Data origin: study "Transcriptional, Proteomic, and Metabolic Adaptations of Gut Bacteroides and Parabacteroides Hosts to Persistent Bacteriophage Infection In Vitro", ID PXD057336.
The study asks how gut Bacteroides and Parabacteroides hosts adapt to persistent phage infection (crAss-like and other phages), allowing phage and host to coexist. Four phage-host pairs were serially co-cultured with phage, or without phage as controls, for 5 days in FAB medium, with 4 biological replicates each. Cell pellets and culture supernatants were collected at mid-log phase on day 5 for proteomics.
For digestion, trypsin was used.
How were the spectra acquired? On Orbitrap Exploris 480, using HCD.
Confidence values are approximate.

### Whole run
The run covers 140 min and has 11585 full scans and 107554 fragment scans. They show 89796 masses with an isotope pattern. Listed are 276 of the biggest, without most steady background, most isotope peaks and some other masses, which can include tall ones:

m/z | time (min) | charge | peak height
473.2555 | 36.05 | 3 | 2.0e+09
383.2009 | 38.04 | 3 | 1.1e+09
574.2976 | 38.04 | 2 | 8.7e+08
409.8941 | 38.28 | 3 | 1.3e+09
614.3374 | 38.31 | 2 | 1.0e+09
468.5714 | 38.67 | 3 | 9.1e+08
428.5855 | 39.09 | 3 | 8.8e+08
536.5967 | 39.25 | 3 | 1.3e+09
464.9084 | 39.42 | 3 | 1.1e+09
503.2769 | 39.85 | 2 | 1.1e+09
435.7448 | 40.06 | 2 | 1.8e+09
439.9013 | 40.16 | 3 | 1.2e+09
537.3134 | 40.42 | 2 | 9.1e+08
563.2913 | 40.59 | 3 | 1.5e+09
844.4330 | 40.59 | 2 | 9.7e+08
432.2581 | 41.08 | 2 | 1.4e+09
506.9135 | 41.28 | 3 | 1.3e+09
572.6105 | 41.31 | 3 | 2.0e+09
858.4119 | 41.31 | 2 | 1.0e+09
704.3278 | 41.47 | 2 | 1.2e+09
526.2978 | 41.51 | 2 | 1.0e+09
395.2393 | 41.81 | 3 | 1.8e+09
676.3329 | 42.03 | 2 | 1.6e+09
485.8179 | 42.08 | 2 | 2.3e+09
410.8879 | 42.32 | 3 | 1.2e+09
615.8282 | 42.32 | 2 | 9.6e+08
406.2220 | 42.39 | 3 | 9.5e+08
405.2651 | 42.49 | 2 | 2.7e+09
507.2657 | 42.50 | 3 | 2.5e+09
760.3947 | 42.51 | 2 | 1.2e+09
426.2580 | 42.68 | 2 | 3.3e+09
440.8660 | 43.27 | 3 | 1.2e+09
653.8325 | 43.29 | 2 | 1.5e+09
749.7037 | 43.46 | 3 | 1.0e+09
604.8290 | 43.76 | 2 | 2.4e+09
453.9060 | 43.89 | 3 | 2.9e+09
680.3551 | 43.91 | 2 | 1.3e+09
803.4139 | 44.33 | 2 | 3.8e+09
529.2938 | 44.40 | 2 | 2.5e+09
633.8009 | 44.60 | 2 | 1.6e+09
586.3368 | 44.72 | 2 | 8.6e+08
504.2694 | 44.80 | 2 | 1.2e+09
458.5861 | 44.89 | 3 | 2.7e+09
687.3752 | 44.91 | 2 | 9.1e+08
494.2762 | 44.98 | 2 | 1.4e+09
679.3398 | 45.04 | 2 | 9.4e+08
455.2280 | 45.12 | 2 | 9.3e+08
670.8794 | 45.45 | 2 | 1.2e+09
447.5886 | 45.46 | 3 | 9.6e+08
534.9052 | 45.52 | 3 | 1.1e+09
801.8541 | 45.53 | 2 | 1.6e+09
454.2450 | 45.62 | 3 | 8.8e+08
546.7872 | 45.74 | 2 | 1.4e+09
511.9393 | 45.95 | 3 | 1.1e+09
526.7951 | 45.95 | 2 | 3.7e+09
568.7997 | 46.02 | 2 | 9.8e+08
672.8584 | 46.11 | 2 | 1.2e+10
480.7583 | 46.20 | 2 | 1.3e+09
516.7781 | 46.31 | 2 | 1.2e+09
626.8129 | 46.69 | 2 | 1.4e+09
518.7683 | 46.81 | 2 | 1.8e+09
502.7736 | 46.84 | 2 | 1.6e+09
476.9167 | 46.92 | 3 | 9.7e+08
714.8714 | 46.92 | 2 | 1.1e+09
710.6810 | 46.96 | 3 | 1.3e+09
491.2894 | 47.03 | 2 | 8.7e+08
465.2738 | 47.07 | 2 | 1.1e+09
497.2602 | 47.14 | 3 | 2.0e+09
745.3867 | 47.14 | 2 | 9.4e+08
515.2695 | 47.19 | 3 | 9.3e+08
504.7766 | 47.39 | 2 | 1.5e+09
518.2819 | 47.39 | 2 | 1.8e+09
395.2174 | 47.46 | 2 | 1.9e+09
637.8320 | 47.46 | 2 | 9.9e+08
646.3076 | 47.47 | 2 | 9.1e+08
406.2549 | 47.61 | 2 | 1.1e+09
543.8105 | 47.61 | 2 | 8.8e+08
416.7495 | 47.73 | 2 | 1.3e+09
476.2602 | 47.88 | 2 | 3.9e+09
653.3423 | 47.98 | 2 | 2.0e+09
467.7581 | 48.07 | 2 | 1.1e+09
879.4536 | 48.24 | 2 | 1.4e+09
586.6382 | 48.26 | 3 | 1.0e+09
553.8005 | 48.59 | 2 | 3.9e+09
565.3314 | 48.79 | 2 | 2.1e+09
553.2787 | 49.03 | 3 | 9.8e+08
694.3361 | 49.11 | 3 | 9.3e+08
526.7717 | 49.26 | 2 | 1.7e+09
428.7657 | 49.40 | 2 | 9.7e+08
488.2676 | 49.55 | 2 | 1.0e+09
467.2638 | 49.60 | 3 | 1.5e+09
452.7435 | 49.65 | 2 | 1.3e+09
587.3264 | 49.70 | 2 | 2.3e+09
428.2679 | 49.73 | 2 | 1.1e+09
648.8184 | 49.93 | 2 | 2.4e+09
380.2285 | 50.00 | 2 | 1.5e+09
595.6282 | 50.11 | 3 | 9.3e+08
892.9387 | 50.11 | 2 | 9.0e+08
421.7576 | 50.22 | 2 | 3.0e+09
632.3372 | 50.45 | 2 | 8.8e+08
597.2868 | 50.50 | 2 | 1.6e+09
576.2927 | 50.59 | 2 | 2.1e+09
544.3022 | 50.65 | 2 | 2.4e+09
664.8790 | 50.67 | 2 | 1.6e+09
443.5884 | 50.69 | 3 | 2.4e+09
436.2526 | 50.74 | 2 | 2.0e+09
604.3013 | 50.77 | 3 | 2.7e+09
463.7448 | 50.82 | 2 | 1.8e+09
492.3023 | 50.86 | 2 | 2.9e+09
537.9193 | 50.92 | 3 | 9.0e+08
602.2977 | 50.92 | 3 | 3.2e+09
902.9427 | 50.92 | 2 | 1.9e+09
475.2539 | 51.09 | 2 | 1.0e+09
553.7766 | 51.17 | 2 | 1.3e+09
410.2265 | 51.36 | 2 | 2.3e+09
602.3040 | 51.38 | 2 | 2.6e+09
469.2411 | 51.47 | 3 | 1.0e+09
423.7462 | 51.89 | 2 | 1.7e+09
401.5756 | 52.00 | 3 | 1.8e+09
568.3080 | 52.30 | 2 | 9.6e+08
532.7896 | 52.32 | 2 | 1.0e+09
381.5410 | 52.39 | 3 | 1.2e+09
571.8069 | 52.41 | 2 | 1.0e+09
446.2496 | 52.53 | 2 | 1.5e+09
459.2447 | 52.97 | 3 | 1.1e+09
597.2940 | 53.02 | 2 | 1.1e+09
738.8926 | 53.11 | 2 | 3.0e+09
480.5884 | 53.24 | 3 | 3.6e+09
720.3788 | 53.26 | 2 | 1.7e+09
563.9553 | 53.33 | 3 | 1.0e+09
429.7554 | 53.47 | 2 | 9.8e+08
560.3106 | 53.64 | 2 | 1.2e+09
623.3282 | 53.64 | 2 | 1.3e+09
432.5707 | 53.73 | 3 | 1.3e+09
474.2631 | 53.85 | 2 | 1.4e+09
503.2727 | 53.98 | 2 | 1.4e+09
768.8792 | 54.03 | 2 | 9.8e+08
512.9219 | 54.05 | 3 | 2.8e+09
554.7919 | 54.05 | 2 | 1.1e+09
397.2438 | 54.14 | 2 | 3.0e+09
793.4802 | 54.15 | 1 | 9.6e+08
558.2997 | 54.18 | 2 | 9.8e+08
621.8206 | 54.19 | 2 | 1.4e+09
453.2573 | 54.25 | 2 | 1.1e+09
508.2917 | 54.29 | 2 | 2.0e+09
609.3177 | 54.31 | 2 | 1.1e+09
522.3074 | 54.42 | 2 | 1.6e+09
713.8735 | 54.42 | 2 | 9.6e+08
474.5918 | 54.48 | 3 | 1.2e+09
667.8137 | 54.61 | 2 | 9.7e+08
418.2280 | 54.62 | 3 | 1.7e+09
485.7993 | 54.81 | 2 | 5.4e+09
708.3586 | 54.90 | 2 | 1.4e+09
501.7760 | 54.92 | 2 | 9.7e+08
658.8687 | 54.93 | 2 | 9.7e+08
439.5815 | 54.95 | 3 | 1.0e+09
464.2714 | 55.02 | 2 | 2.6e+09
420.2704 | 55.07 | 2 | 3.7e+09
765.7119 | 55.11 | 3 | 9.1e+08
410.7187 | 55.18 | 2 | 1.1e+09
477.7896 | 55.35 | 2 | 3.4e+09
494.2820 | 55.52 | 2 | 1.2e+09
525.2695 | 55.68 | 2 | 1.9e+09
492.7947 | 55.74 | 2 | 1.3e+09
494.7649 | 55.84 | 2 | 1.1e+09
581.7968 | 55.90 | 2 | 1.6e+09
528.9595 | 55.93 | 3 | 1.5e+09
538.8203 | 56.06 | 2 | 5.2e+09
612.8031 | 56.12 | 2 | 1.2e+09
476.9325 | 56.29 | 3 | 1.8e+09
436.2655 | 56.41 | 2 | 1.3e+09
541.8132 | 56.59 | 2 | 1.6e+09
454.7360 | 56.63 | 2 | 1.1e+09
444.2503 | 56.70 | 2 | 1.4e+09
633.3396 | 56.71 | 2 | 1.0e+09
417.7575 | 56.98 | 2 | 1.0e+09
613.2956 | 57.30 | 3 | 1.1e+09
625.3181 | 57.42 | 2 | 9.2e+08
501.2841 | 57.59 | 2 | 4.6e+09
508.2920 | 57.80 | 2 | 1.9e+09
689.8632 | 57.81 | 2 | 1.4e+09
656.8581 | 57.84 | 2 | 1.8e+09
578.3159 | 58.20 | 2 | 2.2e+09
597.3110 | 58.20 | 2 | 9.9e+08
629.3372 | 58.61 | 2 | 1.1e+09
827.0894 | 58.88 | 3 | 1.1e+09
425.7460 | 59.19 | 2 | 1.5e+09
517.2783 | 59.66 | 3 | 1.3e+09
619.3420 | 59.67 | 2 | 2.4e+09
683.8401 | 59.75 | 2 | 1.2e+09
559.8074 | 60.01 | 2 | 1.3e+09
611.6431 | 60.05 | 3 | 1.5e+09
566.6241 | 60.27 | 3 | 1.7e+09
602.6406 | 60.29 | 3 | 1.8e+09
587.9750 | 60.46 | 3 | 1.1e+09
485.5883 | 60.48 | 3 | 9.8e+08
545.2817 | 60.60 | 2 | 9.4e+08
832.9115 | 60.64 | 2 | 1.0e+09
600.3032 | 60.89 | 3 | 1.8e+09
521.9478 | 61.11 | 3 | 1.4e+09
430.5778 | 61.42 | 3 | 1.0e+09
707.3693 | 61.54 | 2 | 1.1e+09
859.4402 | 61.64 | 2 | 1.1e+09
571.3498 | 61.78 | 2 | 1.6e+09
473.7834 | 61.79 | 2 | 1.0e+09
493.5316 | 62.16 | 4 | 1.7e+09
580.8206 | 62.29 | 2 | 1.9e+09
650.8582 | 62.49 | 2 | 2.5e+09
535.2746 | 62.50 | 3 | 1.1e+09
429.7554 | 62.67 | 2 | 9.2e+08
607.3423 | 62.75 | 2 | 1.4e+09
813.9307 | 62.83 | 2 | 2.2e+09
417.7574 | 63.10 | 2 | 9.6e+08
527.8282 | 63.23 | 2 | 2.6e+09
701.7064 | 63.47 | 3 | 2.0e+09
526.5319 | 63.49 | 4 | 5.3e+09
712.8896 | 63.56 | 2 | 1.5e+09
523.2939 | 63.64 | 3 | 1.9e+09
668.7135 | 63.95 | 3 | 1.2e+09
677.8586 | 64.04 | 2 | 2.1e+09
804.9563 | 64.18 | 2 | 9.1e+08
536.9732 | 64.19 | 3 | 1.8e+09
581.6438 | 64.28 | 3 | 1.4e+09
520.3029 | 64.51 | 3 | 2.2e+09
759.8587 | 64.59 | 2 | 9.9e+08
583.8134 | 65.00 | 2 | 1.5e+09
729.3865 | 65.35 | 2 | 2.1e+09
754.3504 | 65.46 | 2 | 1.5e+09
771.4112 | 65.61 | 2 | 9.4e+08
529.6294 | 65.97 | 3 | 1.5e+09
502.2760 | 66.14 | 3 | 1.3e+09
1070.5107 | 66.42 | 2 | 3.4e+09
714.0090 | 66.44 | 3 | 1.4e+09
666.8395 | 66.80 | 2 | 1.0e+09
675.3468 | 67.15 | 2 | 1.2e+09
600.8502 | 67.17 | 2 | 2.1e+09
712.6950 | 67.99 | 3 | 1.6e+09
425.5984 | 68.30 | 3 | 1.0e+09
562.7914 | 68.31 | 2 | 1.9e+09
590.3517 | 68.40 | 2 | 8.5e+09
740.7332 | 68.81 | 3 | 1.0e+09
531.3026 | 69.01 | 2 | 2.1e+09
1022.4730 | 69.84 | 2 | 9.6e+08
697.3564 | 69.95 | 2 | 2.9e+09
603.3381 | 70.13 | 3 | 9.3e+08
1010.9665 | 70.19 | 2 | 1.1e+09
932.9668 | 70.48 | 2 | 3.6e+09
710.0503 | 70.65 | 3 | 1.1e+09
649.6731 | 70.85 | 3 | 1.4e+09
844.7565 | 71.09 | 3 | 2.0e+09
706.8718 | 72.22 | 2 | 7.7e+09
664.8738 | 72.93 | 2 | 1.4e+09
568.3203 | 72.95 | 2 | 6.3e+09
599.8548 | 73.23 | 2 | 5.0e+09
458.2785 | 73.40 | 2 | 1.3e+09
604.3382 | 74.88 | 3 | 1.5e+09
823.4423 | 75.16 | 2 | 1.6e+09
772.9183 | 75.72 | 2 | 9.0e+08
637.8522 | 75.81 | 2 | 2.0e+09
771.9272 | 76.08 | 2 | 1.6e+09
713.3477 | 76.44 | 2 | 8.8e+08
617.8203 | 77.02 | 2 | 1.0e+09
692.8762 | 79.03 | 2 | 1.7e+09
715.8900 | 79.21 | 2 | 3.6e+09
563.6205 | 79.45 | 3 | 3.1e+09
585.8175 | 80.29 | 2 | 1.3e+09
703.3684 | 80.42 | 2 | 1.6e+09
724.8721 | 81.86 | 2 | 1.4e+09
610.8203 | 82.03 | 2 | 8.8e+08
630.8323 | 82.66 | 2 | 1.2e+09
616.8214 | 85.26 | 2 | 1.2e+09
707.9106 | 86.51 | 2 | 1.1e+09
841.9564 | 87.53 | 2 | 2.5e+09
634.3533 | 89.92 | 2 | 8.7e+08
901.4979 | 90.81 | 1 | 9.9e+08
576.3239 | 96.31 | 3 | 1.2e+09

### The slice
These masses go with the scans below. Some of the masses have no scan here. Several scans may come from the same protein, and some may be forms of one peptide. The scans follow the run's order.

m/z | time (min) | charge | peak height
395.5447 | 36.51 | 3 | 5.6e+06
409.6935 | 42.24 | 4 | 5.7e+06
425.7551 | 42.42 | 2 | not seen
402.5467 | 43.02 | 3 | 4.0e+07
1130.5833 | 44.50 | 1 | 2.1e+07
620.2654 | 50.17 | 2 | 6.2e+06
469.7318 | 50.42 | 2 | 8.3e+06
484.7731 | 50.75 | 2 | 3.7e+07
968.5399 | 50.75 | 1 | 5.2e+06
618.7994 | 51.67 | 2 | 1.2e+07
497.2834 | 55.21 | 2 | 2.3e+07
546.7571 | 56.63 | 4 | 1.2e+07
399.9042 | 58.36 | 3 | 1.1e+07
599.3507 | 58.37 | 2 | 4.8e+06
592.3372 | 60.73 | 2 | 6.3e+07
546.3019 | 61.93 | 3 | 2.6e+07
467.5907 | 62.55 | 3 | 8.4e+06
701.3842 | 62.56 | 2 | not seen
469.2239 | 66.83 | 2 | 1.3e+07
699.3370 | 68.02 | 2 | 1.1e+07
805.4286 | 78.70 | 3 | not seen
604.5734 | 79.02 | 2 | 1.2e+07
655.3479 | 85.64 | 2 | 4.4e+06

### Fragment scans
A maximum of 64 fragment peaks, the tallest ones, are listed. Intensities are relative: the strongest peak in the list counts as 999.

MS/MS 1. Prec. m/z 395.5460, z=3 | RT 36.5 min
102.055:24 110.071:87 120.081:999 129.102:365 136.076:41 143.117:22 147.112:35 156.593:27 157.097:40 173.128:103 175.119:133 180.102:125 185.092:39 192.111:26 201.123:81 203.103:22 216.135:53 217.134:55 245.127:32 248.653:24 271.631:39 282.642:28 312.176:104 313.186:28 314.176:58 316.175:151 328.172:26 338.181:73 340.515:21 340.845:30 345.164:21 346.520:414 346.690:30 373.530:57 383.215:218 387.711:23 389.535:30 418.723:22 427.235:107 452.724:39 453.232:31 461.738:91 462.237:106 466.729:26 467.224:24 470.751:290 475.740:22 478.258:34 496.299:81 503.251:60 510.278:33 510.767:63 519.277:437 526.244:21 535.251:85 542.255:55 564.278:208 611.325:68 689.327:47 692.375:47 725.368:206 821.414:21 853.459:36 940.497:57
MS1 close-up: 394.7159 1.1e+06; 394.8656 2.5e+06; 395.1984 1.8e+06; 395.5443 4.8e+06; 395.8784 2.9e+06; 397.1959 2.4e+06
Annotation: 110.071 (imm. H), 120.081 (imm. F), 156.593 (y2^2), 157.097 (int(PS-CO)), 175.119 (y1), 185.092 (int(PS)), 192.111 (y3^2), 216.135 (int(SK)), 217.134 (a2), 245.127 (b2), 248.653 (y4^2), 312.176 (y2), 313.186 (int(PSK)), 345.164 (b6^2), 346.520 (y9^3), 383.215 (y3), 418.723 (y7-NH3^2), 427.235 (y7^2), 462.237 (y8-NH3^2), 470.751 (y8^2), 496.299 (y4), 510.767 (y9-NH3^2), 519.277 (y9^2), 542.255 (int(PSKND)), 611.325 (y5), 689.327 (b6), 725.368 (y6), 853.459 (y7), 940.497 (y8)
Likeliest peptide: FPSKNDLAHR
Confidence: high
From: Glycosyltransferase (DWX27_21075, A0A3E4L2S5, Bacteroides intestinalis)
Probable second peptide in the scan: LM(+15.99)TEKPEYR (3+), giving 338.181 (y2), 467.224 (y3), 564.278 (y4), 692.375 (y5), 821.414 (y6)

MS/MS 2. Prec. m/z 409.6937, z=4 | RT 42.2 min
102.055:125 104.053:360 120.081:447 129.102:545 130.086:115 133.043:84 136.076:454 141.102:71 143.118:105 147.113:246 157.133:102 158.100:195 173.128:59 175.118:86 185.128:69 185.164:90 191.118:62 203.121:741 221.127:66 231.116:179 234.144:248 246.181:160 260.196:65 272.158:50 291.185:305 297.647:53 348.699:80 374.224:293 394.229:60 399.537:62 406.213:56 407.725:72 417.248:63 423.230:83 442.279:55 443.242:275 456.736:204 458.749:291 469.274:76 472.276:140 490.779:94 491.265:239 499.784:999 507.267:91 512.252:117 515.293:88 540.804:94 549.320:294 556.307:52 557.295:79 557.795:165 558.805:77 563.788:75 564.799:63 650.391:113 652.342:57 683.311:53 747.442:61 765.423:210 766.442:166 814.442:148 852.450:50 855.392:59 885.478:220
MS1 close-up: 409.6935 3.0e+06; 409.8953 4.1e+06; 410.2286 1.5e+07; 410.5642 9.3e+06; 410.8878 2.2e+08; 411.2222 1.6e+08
Annotation: 102.055 (imm. E), 133.043 (imm. C(cam)), 136.076 (imm. Y), 175.118 (y1), 272.158 (b3), 291.185 (y4^2), 348.699 (y5^2), 406.213 (y6^2), 456.736 (y7^2), 512.252 (y8-H2O^2)
Likeliest peptide: TGLC(+57.02)YETDDHRLR
Confidence: moderate
Next best: TGIC(+57.02)YETDDHRLR (very low)
I/L variants: identical fragment masses.
From: DNA primase (dnaG_6, A0A6N2XHB9, Bacteroides intestinalis)

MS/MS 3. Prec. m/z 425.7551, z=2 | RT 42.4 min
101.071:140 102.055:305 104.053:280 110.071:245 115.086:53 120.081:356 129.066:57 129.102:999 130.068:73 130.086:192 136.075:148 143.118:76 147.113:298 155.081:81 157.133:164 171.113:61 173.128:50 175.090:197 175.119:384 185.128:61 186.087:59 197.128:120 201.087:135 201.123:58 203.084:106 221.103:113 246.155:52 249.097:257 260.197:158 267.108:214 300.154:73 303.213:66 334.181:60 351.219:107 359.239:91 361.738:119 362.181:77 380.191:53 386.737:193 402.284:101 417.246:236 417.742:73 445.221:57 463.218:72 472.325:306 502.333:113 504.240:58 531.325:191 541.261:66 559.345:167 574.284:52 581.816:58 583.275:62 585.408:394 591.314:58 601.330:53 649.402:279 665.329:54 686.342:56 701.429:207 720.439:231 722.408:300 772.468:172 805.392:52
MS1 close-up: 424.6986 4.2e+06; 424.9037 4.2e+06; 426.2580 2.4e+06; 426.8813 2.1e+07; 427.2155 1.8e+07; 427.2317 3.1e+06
Annotation: 102.055 (imm. E), 129.102 (y1-H2O), 130.086 (y1-NH3), 136.075 (imm. Y), 147.113 (y1), 260.197 (y2), 417.246 (prec-NH3^2), 559.345 (y5), 574.284 (b5-NH3), 591.314 (b5), 722.408 (y6)
Likeliest peptide: KYGIEIK
Confidence: high
From: DNA primase (dnaG_6, A0A6N2XHB9, Bacteroides intestinalis)
Probable second peptide in the scan: EHILLAR (2+), giving 175.119 (y1), 246.155 (y2), 267.108 (b2), 359.239 (y3), 380.191 (b3), 472.325 (y4), 585.408 (y5)

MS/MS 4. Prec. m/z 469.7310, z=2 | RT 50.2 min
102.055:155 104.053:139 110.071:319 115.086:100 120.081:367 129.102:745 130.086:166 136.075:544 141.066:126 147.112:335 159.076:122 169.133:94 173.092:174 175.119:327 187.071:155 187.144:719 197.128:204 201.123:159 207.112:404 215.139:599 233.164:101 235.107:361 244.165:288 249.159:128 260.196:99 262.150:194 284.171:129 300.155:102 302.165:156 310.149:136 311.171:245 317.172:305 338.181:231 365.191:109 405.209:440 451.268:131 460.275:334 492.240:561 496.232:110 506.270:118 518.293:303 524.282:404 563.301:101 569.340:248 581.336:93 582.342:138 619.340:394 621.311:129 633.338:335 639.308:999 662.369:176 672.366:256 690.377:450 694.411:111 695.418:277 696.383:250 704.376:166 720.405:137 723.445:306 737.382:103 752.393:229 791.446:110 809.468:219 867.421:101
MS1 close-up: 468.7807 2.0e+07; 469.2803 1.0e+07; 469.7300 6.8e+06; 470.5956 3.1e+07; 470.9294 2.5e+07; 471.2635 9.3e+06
Annotation: 102.055 (imm. E), 120.081 (imm. F), 159.076 (a2), 175.119 (y1), 187.071 (b2), 262.150 (y2), 300.155 (b3), 492.240 (y4), 639.308 (y5), 752.393 (y6), 867.421 (y7)
Likeliest peptide: ADIFTESR
Confidence: very high
From: Dihydroorotase (DW712_01905, A0A414LLF3, Bacteroides intestinalis)
Probable second peptide in the scan: ATHITPVATLTER (3+), giving 173.092 (b2), 310.149 (b3), 405.209 (y3), 518.293 (y4), 524.282 (b5), 619.340 (y5), 690.377 (y6), 720.405 (b7)

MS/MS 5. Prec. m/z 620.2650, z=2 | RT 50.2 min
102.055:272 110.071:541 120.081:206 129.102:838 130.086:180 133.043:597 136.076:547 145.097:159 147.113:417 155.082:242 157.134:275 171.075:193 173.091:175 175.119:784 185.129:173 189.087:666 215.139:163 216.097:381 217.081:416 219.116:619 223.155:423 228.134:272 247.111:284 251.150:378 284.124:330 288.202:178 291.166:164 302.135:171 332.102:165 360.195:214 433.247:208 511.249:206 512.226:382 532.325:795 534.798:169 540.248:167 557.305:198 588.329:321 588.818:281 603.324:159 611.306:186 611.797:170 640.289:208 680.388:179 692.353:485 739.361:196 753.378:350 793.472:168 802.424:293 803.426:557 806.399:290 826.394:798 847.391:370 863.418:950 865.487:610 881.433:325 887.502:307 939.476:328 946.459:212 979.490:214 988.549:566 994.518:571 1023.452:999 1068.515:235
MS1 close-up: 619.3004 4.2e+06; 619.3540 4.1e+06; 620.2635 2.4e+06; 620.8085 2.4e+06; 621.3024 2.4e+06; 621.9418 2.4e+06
Annotation: 102.055 (imm. E), 120.081 (imm. F), 133.043 (imm. C(cam)), 175.119 (y1), 189.087 (a2), 217.081 (b2), 288.202 (y2), 332.102 (int(C(+57.02)GN)), 512.226 (y8^2), 532.325 (y4), 692.353 (y5), 806.399 (y6), 863.418 (y7), 1023.452 (y8)
Likeliest peptide: SEC(+57.02)GNC(+57.02)PFLR
Confidence: very high
From: Glycosyltransferase (DWX27_21075, A0A3E4L2S5, Bacteroides intestinalis)
Probable second peptide in the scan: ATEISVEGYSGK (2+), giving 147.113 (y1), 173.091 (b2), 291.166 (y3), 302.135 (b3), 511.249 (y5), 640.289 (y6), 739.361 (y7), 826.394 (y8), 939.476 (y9), 1068.515 (y10)

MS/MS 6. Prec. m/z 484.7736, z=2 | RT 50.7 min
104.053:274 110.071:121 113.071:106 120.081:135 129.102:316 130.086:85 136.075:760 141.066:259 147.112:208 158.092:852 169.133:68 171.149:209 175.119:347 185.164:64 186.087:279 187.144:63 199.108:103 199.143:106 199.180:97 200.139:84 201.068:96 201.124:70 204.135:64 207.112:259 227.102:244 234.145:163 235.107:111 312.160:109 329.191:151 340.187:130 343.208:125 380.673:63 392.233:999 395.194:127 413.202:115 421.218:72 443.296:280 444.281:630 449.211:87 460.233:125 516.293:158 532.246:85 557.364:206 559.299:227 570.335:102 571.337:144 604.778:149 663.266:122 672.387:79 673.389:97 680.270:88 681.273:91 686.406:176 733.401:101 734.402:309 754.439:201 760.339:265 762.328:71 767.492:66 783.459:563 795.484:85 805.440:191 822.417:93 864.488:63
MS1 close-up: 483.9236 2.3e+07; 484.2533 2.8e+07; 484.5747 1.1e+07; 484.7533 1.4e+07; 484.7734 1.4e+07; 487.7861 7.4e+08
Annotation: 129.102 (y1-H2O), 130.086 (y1-NH3), 147.112 (y1), 158.092 (a2), 186.087 (b2), 234.145 (y2), 340.187 (int(PEI)), 392.233 (y7^2), 444.281 (y4), 557.364 (y5), 686.406 (y6), 783.459 (y7)
Likeliest peptide: NAPEIPISK
Confidence: very high
From: Dihydroorotase (DW712_01905, A0A414LLF3, Bacteroides intestinalis)
Probable second peptide in the scan: QHNDANVLVMPGR (3+), giving 175.119 (y1), 329.191 (y3), 460.233 (y4), 559.299 (y5), 672.387 (y6), 680.270 (b6)

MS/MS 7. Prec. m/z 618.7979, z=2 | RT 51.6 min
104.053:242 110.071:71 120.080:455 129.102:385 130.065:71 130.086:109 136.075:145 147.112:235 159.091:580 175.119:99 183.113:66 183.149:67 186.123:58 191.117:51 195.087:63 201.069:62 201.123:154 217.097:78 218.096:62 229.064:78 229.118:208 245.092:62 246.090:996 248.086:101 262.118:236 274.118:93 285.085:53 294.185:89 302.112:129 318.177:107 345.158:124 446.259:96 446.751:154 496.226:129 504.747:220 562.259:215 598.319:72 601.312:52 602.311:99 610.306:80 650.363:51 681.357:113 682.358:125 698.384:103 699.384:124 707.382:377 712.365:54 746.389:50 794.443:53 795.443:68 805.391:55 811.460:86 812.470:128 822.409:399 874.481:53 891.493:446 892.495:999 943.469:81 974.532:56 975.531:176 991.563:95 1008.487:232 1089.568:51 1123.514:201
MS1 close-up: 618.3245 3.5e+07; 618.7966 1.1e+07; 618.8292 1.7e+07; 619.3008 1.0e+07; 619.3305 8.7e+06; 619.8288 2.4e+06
Annotation: 120.080 (imm. F), 129.102 (y1-H2O), 130.086 (y1-NH3), 147.112 (y1), 159.091 (imm. W), 201.123 (a2), 229.118 (b2), 262.118 (int(GGF)), 318.177 (y3), 504.747 (y9^2), 562.259 (y10^2), 650.363 (y6), 707.382 (y7), 822.409 (y8), 1008.487 (y9), 1123.514 (y10)
Likeliest peptide: IDWDGGFKGNK
Confidence: high
From: Porin family protein (DWZ32_01960, A0AB37MHX5, Bacteroides intestinalis)
Probable second peptide in the scan: MNVPISGKDFK (2+), giving 246.090 (b2), 345.158 (b3), 681.357 (y6), 794.443 (y7), 891.493 (y8)

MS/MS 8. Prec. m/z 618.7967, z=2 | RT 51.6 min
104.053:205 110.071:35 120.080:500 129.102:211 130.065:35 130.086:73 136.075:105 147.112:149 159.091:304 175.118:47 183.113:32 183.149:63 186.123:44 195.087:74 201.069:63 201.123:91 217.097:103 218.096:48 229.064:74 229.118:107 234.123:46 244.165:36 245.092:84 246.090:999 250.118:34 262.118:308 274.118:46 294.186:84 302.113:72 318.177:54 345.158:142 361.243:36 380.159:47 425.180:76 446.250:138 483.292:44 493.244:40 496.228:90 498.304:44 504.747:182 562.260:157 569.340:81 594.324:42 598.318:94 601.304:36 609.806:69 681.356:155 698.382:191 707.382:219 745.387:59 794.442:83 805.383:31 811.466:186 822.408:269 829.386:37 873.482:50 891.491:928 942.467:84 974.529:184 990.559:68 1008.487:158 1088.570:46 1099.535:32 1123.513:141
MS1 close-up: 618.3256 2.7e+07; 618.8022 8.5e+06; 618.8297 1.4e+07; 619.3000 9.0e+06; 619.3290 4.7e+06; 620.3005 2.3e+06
The same precursor as scan 7 and at about the same time. Recurring here: scan 7's y1, y3, y7, y8, y9, y9^2, y10 and y10^2.
Annotation: 120.080 (imm. F), 129.102 (y1-H2O), 130.086 (y1-NH3), 147.112 (y1), 159.091 (imm. W), 201.123 (a2), 229.118 (b2), 262.118 (int(GGF)), 318.177 (y3), 504.747 (y9^2), 562.260 (y10^2), 707.382 (y7), 805.383 (y8-NH3), 822.408 (y8), 1008.487 (y9), 1123.513 (y10)
Likeliest peptide: IDWDGGFKGNK
Confidence: high
From: Porin family protein (DWZ32_01960, A0AB37MHX5, Bacteroides intestinalis)
Probable second peptide in the scan: MNVPISGKDFK (2+), giving 246.090 (b2), 345.158 (b3), 594.324 (y5), 681.356 (y6), 794.442 (y7), 891.491 (y8), 942.467 (b9), 990.559 (y9)

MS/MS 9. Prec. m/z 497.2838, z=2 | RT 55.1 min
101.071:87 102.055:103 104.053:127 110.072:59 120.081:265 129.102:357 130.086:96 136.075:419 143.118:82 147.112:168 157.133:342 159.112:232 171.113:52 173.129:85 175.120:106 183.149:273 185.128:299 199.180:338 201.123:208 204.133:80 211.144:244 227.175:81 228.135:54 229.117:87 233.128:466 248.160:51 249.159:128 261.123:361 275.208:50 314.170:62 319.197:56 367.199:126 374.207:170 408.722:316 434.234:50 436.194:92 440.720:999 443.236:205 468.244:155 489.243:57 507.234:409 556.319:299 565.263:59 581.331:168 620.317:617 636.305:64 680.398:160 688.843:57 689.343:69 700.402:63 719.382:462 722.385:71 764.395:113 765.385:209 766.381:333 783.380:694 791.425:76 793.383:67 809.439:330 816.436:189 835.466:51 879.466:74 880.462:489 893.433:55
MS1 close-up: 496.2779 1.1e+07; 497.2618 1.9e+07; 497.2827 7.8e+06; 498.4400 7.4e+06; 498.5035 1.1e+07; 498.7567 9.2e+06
Annotation: 102.055 (imm. E), 129.102 (y1-H2O), 130.086 (y1-NH3), 136.075 (imm. Y), 147.112 (y1), 157.133 (a2), 185.128 (b2), 204.133 (y2), 314.170 (b3), 367.199 (y3), 468.244 (y4), 581.331 (y5), 680.398 (y6), 791.425 (y7-H2O), 809.439 (y7)
Likeliest peptide: IAEVLTYGK
Confidence: very high
From: Dihydroorotase (DW712_01905, A0A414LLF3, Bacteroides intestinalis)

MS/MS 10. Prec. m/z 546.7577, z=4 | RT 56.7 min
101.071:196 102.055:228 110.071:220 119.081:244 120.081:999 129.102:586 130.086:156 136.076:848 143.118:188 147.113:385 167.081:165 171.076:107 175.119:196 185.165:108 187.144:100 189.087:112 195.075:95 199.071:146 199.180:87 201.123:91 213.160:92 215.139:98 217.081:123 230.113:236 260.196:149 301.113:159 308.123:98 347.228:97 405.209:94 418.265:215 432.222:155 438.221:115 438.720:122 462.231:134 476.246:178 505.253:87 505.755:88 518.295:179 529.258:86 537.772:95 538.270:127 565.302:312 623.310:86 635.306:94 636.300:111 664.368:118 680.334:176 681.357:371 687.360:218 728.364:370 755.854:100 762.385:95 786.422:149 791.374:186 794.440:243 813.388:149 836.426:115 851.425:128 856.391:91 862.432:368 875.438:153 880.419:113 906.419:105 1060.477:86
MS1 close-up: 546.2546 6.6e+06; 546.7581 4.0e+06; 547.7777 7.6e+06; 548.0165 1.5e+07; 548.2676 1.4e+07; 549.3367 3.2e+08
Annotation: 101.071 (a1), 102.055 (imm. E), 110.071 (imm. H), 120.081 (imm. F), 175.119 (y1), 230.113 (y4-NH3^2), 301.113 (int(NEG)), 476.246 (y4), 623.310 (y5), 680.334 (y6), 755.854 (y13^2), 791.374 (y14^2), 856.391 (b8-H2O), 906.419 (y16^2), 1060.477 (y9)
Likeliest peptide: QMLTEAAEHIHNEGFTAER
Confidence: high
From: DNA primase (dnaG_6, A0A6N2XHB9, Bacteroides intestinalis)
Probable second peptide in the scan: ESFYM(+15.99)ASLK (2+), giving 147.113 (y1), 217.081 (b2), 260.196 (y2), 347.228 (y3), 418.265 (y4), 565.302 (y5), 728.364 (y6), 875.438 (y7)

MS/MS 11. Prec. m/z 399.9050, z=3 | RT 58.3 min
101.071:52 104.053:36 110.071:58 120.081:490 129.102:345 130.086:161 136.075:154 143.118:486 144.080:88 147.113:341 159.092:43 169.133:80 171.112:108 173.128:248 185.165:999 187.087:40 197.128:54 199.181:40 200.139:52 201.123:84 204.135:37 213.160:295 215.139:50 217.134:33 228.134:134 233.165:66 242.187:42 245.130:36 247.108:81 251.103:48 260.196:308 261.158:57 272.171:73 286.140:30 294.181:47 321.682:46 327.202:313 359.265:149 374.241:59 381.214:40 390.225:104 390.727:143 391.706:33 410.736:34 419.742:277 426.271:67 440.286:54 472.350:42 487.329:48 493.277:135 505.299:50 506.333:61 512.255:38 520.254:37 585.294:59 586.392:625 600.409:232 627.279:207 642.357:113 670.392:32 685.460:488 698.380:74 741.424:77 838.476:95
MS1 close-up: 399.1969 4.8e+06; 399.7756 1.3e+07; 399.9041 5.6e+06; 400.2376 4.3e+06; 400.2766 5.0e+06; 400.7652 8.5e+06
Annotation: 110.071 (imm. H), 120.081 (imm. F), 129.102 (y1-H2O), 130.086 (y1-NH3), 147.113 (y1), 185.165 (a2), 204.135 (y2), 213.160 (b2), 321.682 (y6^2), 410.736 (y8-H2O^2), 419.742 (y8^2), 493.277 (y9^2), 505.299 (y5), 642.357 (y6), 741.424 (y7), 838.476 (y8)
Likeliest peptide: VIFPVHTLSGK
Confidence: very high
From: DNA primase (dnaG_6, A0A6N2XHB9, Bacteroides intestinalis)
Probable second peptide in the scan: GLDMSFK (2+), giving 171.112 (b2), 286.140 (b3), 294.181 (y2), 381.214 (y3), 512.255 (y4), 627.279 (y5)

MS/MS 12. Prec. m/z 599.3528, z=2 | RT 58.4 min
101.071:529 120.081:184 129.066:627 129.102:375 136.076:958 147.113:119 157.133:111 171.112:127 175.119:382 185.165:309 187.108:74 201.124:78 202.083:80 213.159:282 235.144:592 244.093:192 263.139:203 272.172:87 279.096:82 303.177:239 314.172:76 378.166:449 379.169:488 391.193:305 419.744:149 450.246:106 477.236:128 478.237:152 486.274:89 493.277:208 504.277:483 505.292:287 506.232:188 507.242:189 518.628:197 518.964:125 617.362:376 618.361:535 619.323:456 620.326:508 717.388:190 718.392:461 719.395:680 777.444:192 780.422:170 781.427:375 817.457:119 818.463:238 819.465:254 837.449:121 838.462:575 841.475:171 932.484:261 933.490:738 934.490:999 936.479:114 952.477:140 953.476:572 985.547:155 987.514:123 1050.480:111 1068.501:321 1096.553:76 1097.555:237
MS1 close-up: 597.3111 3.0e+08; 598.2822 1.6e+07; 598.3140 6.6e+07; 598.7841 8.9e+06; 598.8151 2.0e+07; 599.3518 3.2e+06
Same neutral mass as scan 11, at another charge and at about the same time. Shared peaks include scan 11's b2, y1, y5, y8^2 and y9^2.
Annotation: 120.081 (imm. F), 129.102 (y1-H2O), 147.113 (y1), 185.165 (a2), 187.108 (y2-NH3), 213.159 (b2), 419.744 (y8^2), 493.277 (y9^2), 505.292 (y5), 985.547 (y9)
Likeliest peptide: VIFPVHTLSGK
Confidence: high
From: DNA primase (dnaG_6, A0A6N2XHB9, Bacteroides intestinalis)

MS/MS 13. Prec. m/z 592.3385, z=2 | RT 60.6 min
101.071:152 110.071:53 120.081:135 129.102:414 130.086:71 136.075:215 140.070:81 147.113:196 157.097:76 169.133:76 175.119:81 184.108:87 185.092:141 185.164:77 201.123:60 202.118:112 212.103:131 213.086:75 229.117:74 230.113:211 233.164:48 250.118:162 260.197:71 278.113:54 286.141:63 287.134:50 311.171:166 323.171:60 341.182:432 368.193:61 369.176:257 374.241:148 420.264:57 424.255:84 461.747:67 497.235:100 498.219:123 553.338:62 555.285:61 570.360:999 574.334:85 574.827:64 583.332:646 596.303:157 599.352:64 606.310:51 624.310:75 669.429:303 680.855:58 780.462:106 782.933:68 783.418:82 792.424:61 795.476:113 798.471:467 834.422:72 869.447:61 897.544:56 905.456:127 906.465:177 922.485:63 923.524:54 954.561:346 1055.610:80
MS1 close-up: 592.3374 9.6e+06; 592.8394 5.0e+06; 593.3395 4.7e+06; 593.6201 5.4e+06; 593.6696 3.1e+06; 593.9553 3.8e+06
Annotation: 101.071 (a1), 129.102 (y1-H2O), 130.086 (y1-NH3), 147.113 (y1), 157.097 (int(GV)), 201.123 (int(VE-CO)), 202.118 (a2), 212.103 (b2-H2O), 213.086 (b2-NH3), 229.117 (int(VE)), 230.113 (b2), 260.197 (y2), 286.141 (int(GVE)), 287.134 (b3), 311.171 (int(PVN)), 368.193 (b4-H2O), 369.176 (b4-NH3), 374.241 (y3), 424.255 (int(PVNL)), 497.235 (b5-H2O), 498.219 (b5-NH3), 553.338 (y5-NH3), 570.360 (y5), 583.332 (prec-H2O^2), 596.303 (b6-H2O), 669.429 (y6), 780.462 (y7-H2O), 792.424 (b8-H2O), 798.471 (y7), 897.544 (y8), 906.465 (b9-H2O), 954.561 (y9), 1055.610 (y10)
Likeliest peptide: QTGVEVPVNLK
Confidence: very high
From: Porin family protein (DWZ32_01960, A0AB37MHX5, Bacteroides intestinalis)

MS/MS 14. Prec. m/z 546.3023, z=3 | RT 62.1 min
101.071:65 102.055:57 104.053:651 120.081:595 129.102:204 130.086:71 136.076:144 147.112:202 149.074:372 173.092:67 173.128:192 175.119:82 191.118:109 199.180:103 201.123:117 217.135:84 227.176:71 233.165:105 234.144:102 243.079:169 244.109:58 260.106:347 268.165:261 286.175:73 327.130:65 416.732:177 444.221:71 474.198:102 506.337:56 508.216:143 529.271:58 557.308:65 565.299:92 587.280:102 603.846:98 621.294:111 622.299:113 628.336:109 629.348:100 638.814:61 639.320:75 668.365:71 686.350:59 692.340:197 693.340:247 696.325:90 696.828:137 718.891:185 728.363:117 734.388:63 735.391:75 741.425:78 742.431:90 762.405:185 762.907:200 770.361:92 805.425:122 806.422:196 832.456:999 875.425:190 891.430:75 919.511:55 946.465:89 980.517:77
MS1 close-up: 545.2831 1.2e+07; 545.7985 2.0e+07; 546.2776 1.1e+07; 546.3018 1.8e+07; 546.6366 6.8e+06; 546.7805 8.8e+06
Annotation: 101.071 (imm. Q), 102.055 (imm. E), 129.102 (y1-H2O), 130.086 (y1-NH3), 136.076 (imm. Y), 147.112 (y1), 173.128 (a2), 201.123 (b2), 234.144 (y2), 603.846 (y10^2), 668.365 (y11^2), 718.891 (y12^2), 762.405 (y13^2), 762.907 (y13^2 iso1), 980.517 (y8)
Likeliest peptide: LSTELIADRYQLSK
Confidence: very high
From: DNA primase (dnaG_6, A0A6N2XHB9, Bacteroides intestinalis)
Probable second peptide in the scan: ATILALGEM(+15.99)R (2+), giving 173.092 (b2), 175.119 (y1), 286.175 (b3), 508.216 (y4), 692.340 (y6), 805.425 (y7)

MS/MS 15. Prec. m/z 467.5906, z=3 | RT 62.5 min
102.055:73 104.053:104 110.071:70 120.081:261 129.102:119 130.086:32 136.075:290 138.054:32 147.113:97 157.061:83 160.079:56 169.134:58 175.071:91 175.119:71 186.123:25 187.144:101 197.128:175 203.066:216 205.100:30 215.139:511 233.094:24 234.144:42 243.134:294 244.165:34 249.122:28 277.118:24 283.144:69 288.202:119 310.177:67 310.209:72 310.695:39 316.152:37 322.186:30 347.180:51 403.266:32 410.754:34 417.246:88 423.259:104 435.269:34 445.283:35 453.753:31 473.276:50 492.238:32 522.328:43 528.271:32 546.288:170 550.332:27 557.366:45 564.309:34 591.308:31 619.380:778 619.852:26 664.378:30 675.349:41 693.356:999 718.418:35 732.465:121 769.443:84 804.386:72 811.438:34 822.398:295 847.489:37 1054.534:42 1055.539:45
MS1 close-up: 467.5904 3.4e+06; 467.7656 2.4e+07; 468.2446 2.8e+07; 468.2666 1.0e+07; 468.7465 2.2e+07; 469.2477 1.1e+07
Annotation: 110.071 (imm. H), 120.081 (imm. F), 129.102 (y1-H2O), 130.086 (y1-NH3), 136.075 (imm. Y), 147.113 (y1), 234.144 (y2), 283.144 (a2), 453.753 (y8^2), 557.366 (y5), 769.443 (y7), 1054.534 (b9), 1055.539 (b9 iso1)
Likeliest peptide: YFLAHPDPIISK
Confidence: very high
From: DNA primase (dnaG_6, A0A6N2XHB9, Bacteroides intestinalis)
Probable second peptide in the scan: SDIPVLYK (2+), giving 203.066 (b2), 310.177 (y2), 316.152 (b3), 423.259 (y3), 522.328 (y4), 619.380 (y5), 732.465 (y6), 847.489 (y7)

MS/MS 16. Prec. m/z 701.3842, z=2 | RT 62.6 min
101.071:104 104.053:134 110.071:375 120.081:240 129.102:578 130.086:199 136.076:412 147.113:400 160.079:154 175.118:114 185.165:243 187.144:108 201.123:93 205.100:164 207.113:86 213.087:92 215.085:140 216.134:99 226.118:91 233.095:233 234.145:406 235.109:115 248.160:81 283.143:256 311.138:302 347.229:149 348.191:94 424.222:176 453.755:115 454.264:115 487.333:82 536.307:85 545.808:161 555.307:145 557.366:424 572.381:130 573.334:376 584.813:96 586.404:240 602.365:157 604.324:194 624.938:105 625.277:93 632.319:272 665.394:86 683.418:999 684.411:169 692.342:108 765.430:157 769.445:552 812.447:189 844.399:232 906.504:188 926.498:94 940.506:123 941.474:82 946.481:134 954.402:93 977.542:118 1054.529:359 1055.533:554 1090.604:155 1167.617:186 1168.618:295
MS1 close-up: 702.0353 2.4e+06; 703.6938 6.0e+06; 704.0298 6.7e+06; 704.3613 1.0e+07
Annotation: 110.071 (imm. H), 120.081 (imm. F), 129.102 (y1-H2O), 130.086 (y1-NH3), 136.076 (imm. Y), 147.113 (y1), 201.123 (int(IS)), 213.087 (int(PD)), 216.134 (y2-H2O), 234.145 (y2), 283.143 (a2), 311.138 (b2), 347.229 (y3), 424.222 (b3), 453.755 (y8^2), 536.307 (int(PDPII)), 557.366 (y5), 604.324 (a5), 632.319 (b5), 769.445 (y7), 844.399 (b7), 906.504 (y8), 977.542 (y9), 1054.529 (b9), 1055.533 (b9 iso1), 1167.617 (b10), 1168.618 (b10 iso1)
Likeliest peptide: YFLAHPDPIISK via the M+1 peak
Confidence: very high
From: DNA primase (dnaG_6, A0A6N2XHB9, Bacteroides intestinalis)

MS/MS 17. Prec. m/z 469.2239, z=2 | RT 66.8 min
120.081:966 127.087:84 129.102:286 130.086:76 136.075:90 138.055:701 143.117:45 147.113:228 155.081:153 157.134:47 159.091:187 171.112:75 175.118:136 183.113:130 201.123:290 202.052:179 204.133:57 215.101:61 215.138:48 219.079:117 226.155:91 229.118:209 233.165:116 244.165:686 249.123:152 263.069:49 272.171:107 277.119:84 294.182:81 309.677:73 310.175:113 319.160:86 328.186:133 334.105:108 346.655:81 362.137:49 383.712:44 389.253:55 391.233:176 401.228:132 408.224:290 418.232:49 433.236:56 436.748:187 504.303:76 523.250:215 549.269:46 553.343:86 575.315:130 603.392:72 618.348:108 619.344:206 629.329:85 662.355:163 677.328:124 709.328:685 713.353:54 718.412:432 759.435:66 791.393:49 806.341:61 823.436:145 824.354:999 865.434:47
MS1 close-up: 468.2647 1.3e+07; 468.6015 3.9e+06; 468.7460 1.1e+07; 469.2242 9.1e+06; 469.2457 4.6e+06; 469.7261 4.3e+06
Relative to scan 8, this peptide measures about 299.15 Da lighter. The peaks in common include scan 8's b2 and y1. Shifted by that mass: scan 8's y8 to 523.250 (y5 here), y9 to 709.328 (y6 here), y10 to 824.354 (y7 here).
Annotation: 120.081 (imm. F), 129.102 (y1-H2O), 130.086 (y1-NH3), 147.113 (y1), 159.091 (imm. W), 201.123 (a2), 229.118 (b2), 294.182 (y2), 346.655 (y6-NH3^2), 408.224 (y4), 523.250 (y5), 709.328 (y6), 806.341 (y7-H2O), 824.354 (y7)
Likeliest peptide: IDWDGGFK
Confidence: very high
From: Porin family protein (DWZ32_01960, A0AB37MHX5, Bacteroides intestinalis)

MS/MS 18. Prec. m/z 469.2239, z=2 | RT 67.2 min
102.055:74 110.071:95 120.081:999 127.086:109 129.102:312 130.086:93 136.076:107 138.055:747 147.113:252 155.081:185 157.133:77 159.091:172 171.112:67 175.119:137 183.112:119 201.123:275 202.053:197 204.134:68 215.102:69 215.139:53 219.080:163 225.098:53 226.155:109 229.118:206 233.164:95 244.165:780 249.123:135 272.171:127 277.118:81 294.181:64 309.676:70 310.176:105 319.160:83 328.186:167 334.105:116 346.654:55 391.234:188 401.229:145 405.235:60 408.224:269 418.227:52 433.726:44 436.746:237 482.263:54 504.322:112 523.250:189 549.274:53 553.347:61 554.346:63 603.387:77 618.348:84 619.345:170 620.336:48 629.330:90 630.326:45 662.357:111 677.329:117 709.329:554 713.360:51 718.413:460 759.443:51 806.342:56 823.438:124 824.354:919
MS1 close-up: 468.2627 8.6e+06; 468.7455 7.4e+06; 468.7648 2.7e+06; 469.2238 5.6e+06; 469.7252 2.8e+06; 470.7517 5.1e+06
Same precursor as scan 17 and at about the same time. The peaks in common include that scan's b2, y1, y2, y4, y5, y6 and y7.
Annotation: 120.081 (imm. F), 129.102 (y1-H2O), 130.086 (y1-NH3), 147.113 (y1), 159.091 (imm. W), 201.123 (a2), 229.118 (b2), 294.181 (y2), 346.654 (y6-NH3^2), 408.224 (y4), 523.250 (y5), 709.329 (y6), 806.342 (y7-H2O), 824.354 (y7)
Likeliest peptide: IDWDGGFK
Confidence: very high
From: Porin family protein (DWZ32_01960, A0AB37MHX5, Bacteroides intestinalis)
Probable second peptide in the scan: AM(+15.99)DVLFPK (2+), giving 219.080 (b2), 244.165 (y2), 334.105 (b3), 391.234 (y3), 603.387 (y5), 718.413 (y6)

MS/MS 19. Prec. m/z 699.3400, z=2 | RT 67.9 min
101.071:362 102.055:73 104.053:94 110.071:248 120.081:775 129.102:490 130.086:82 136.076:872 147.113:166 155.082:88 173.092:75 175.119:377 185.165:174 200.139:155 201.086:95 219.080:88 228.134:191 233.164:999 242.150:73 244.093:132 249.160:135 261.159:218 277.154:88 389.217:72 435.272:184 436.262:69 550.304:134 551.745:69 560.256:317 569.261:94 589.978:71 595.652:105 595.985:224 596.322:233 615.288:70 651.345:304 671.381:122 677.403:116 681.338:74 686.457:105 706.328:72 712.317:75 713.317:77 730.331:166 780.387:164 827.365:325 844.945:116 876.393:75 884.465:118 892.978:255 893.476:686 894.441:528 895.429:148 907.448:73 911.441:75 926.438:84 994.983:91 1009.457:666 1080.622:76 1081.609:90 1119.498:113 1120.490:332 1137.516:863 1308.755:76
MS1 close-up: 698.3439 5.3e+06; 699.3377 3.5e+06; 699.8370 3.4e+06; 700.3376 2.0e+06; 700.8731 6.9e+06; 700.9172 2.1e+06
Annotation: 101.071 (imm. Q), 102.055 (imm. E), 120.081 (imm. F), 175.119 (y1), 233.164 (a2), 242.150 (int(IQ)), 244.093 (int(QD)), 261.159 (b2), 389.217 (b3), 435.272 (y3), 550.304 (y4), 560.256 (y9-H2O^2), 569.261 (y9^2), 651.345 (y5), 780.387 (y6), 1009.457 (y8), 1119.498 (y9-H2O), 1120.490 (y9-NH3), 1137.516 (y9)
Likeliest peptide: FIQDNETDFIR
Confidence: very high
From: DNA primase (dnaG_6, A0A6N2XHB9, Bacteroides intestinalis)

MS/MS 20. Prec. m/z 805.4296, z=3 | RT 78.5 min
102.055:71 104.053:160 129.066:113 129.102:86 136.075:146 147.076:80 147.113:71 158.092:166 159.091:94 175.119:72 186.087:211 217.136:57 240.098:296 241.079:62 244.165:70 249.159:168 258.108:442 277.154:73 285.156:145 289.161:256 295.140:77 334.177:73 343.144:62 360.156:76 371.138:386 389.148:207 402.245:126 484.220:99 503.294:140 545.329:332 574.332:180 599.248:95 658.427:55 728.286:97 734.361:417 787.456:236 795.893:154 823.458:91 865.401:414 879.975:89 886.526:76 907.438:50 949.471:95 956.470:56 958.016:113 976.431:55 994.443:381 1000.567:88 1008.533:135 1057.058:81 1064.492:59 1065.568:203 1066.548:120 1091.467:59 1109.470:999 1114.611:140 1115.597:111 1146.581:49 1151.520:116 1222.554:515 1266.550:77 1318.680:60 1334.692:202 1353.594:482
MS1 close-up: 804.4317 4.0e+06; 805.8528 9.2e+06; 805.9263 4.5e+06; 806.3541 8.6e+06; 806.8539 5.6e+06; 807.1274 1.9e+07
Annotation: 102.055 (imm. E), 129.102 (y1-H2O), 147.113 (y1), 158.092 (a2), 186.087 (b2), 285.156 (b3), 823.458 (y7), 879.975 (y16^2), 958.016 (y18^2), 1008.533 (y19^2), 1057.058 (y20-NH3^2), 1065.568 (y20^2), 1146.581 (y10), 1318.680 (y12)
Likeliest peptide: NAVNTGVIDVIATDHAPHLLSEK
Confidence: high
From: Dihydroorotase (DW712_01905, A0A414LLF3, Bacteroides intestinalis)
Probable second peptide in the scan: EQMLDEMC(+57.02)ATLGGR (2+), giving 175.119 (y1), 258.108 (b2), 289.161 (y3), 389.148 (b3), 402.245 (y4), 503.294 (y5), 574.332 (y6), 734.361 (y7), 865.401 (y8), 994.443 (y9), 1109.470 (y10), 1222.554 (y11), 1353.594 (y12)

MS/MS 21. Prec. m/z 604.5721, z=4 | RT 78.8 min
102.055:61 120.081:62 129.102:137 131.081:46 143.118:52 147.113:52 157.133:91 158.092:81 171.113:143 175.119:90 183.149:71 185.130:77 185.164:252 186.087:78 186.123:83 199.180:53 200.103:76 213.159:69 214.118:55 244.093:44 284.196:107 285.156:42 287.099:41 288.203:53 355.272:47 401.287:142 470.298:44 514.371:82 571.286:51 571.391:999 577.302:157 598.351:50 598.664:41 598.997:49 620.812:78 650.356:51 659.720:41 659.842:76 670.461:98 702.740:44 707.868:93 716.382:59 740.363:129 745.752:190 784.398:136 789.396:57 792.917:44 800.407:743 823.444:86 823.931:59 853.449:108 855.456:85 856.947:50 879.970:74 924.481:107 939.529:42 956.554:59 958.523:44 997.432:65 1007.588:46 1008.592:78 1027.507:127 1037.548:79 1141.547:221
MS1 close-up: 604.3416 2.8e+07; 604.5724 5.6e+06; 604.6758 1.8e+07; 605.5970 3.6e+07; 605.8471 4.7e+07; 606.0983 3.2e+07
Annotation: 102.055 (imm. E), 129.102 (y1-H2O), 147.113 (y1), 158.092 (a2), 186.087 (b2), 285.156 (b3), 659.842 (y12^2), 707.868 (y13-NH3^2), 716.382 (y13^2), 879.970 (y16^2)
Likeliest peptide: NAVNTGVIDVIATDHAPHLLSEK via the M+1 peak
Confidence: high
From: Dihydroorotase (DW712_01905, A0A414LLF3, Bacteroides intestinalis)

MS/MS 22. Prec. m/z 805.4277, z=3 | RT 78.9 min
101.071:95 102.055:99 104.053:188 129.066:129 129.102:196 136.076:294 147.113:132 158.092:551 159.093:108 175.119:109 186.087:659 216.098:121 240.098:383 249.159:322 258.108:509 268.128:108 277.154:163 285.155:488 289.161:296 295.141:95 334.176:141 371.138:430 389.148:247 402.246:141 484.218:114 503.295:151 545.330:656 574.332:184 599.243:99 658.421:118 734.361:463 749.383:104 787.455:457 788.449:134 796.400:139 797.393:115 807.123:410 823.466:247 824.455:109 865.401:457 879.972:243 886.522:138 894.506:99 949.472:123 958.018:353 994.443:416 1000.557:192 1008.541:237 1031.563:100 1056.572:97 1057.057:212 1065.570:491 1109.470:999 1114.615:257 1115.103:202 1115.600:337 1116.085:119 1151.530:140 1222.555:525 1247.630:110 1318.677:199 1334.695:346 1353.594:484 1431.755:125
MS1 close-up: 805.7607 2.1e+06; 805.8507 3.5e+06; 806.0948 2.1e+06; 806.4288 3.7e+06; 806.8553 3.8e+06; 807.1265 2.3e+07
The same precursor as scan 20 and at about the same time. The peaks in common include scan 20's b3, y1, y7, y12, y16^2, y18^2, y19^2 and y20^2.
Annotation: 102.055 (imm. E), 129.102 (y1-H2O), 147.113 (y1), 158.092 (a2), 186.087 (b2), 268.128 (b3-NH3), 285.155 (b3), 796.400 (b16^2), 823.466 (y7), 879.972 (y16^2), 894.506 (y8), 958.018 (y18^2), 1008.541 (y19^2), 1031.563 (y9), 1057.057 (y20-NH3^2), 1065.570 (y20^2), 1115.103 (y21^2), 1115.600 (y21^2 iso1), 1247.630 (y11), 1318.677 (y12), 1431.755 (y13)
Likeliest peptide: NAVNTGVIDVIATDHAPHLLSEK
Confidence: very high
From: Dihydroorotase (DW712_01905, A0A414LLF3, Bacteroides intestinalis)
Probable second peptide in the scan: EQMLDEMC(+57.02)ATLGGR (2+), giving 175.119 (y1), 258.108 (b2), 289.161 (y3), 389.148 (b3), 402.246 (y4), 503.295 (y5), 574.332 (y6), 734.361 (y7), 865.401 (y8), 994.443 (y9), 1109.470 (y10), 1222.555 (y11), 1353.594 (y12)

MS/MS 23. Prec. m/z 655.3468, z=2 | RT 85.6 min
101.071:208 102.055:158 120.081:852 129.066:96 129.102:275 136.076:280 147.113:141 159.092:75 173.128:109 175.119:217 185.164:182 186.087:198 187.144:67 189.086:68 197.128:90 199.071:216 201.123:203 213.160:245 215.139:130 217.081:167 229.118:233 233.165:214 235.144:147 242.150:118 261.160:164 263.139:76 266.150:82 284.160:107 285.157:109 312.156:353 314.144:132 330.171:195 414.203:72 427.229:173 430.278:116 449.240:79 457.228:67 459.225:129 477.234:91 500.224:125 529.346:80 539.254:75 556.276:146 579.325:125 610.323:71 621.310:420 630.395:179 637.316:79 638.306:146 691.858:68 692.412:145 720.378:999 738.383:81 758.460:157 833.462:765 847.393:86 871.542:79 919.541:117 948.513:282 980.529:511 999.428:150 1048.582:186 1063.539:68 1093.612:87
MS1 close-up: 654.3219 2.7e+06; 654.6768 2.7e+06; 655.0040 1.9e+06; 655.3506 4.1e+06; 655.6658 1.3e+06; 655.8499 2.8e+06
Annotation: 102.055 (a1), 120.081 (imm. F), 173.128 (int(SL-CO)), 175.119 (y1), 185.164 (int(IV-CO)), 189.086 (a2), 199.071 (b2-H2O), 201.123 (int(SL)), 213.160 (int(IV)), 217.081 (b2), 233.165 (int(LF-CO)), 261.160 (int(LF)), 312.156 (b3-H2O), 449.240 (a4), 459.225 (b4-H2O), 477.234 (b4), 621.310 (y5), 720.378 (y6), 833.462 (y7), 980.529 (y8), 1093.612 (y9)
Likeliest peptide: ESLFIVNNFAR
Confidence: very high
From: DNA primase (dnaG_6, A0A6N2XHB9, Bacteroides intestinalis)

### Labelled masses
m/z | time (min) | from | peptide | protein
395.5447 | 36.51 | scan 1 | FPSKNDLAHR | Glycosyltransferase (A0A3E4L2S5)
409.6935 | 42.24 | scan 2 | TGLC(+57.02)YETDDHRLR (I or L uncertain) | DNA primase (A0A6N2XHB9)
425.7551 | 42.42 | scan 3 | KYGIEIK | DNA primase (A0A6N2XHB9)
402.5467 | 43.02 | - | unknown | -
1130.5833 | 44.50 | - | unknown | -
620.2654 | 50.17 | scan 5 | SEC(+57.02)GNC(+57.02)PFLR | Glycosyltransferase (A0A3E4L2S5)
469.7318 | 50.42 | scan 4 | ADIFTESR | Dihydroorotase (A0A414LLF3)
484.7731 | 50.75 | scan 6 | NAPEIPISK | Dihydroorotase (A0A414LLF3)
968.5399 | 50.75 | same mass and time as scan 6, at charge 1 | NAPEIPISK | Dihydroorotase (A0A414LLF3)
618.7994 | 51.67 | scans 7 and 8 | IDWDGGFKGNK | Porin family protein (A0AB37MHX5)
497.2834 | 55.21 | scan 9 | IAEVLTYGK | Dihydroorotase (A0A414LLF3)
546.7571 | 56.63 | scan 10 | QMLTEAAEHIHNEGFTAER | DNA primase (A0A6N2XHB9)
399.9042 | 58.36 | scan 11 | VIFPVHTLSGK | DNA primase (A0A6N2XHB9)
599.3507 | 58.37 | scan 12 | VIFPVHTLSGK | DNA primase (A0A6N2XHB9)
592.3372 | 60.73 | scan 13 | QTGVEVPVNLK | Porin family protein (A0AB37MHX5)
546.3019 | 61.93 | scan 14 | LSTELIADRYQLSK | DNA primase (A0A6N2XHB9)
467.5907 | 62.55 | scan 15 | YFLAHPDPIISK | DNA primase (A0A6N2XHB9)
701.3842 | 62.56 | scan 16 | YFLAHPDPIISK via the M+1 peak | DNA primase (A0A6N2XHB9)
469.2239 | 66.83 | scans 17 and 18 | IDWDGGFK | Porin family protein (A0AB37MHX5)
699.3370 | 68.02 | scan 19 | FIQDNETDFIR | DNA primase (A0A6N2XHB9)
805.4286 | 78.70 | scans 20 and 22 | NAVNTGVIDVIATDHAPHLLSEK | Dihydroorotase (A0A414LLF3)
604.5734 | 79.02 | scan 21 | NAVNTGVIDVIATDHAPHLLSEK via the M+1 peak | Dihydroorotase (A0A414LLF3)
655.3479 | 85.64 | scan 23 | ESLFIVNNFAR | DNA primase (A0A6N2XHB9)

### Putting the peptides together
- Scans 1 and 5: 2 peptides of Glycosyltransferase (DWX27_21075, A0A3E4L2S5, Bacteroides intestinalis). These scans cover residues 152-171 of its 424 residues.
- Scans 2, 3, 10, 11, 12, 14, 15, 16, 19 and 23: 8 peptides of DNA primase (dnaG_6, A0A6N2XHB9, Bacteroides intestinalis). These scans cover residues 89-95, 111-121, 184-196, 203-213, 361-371 and 568-612 of its 694 residues.
- Scans 4, 6, 9, 20, 21 and 22: 4 peptides of Dihydroorotase (DW712_01905, A0A414LLF3, Bacteroides intestinalis). These scans cover residues 29-37, 74-81, 200-208 and 300-322 of its 448 residues.
- Scans 7, 8, 13, 17 and 18: 3 peptides of Porin family protein (DWZ32_01960, A0AB37MHX5, Bacteroides intestinalis). These scans cover residues 39-49 and 88-98 of its 186 residues.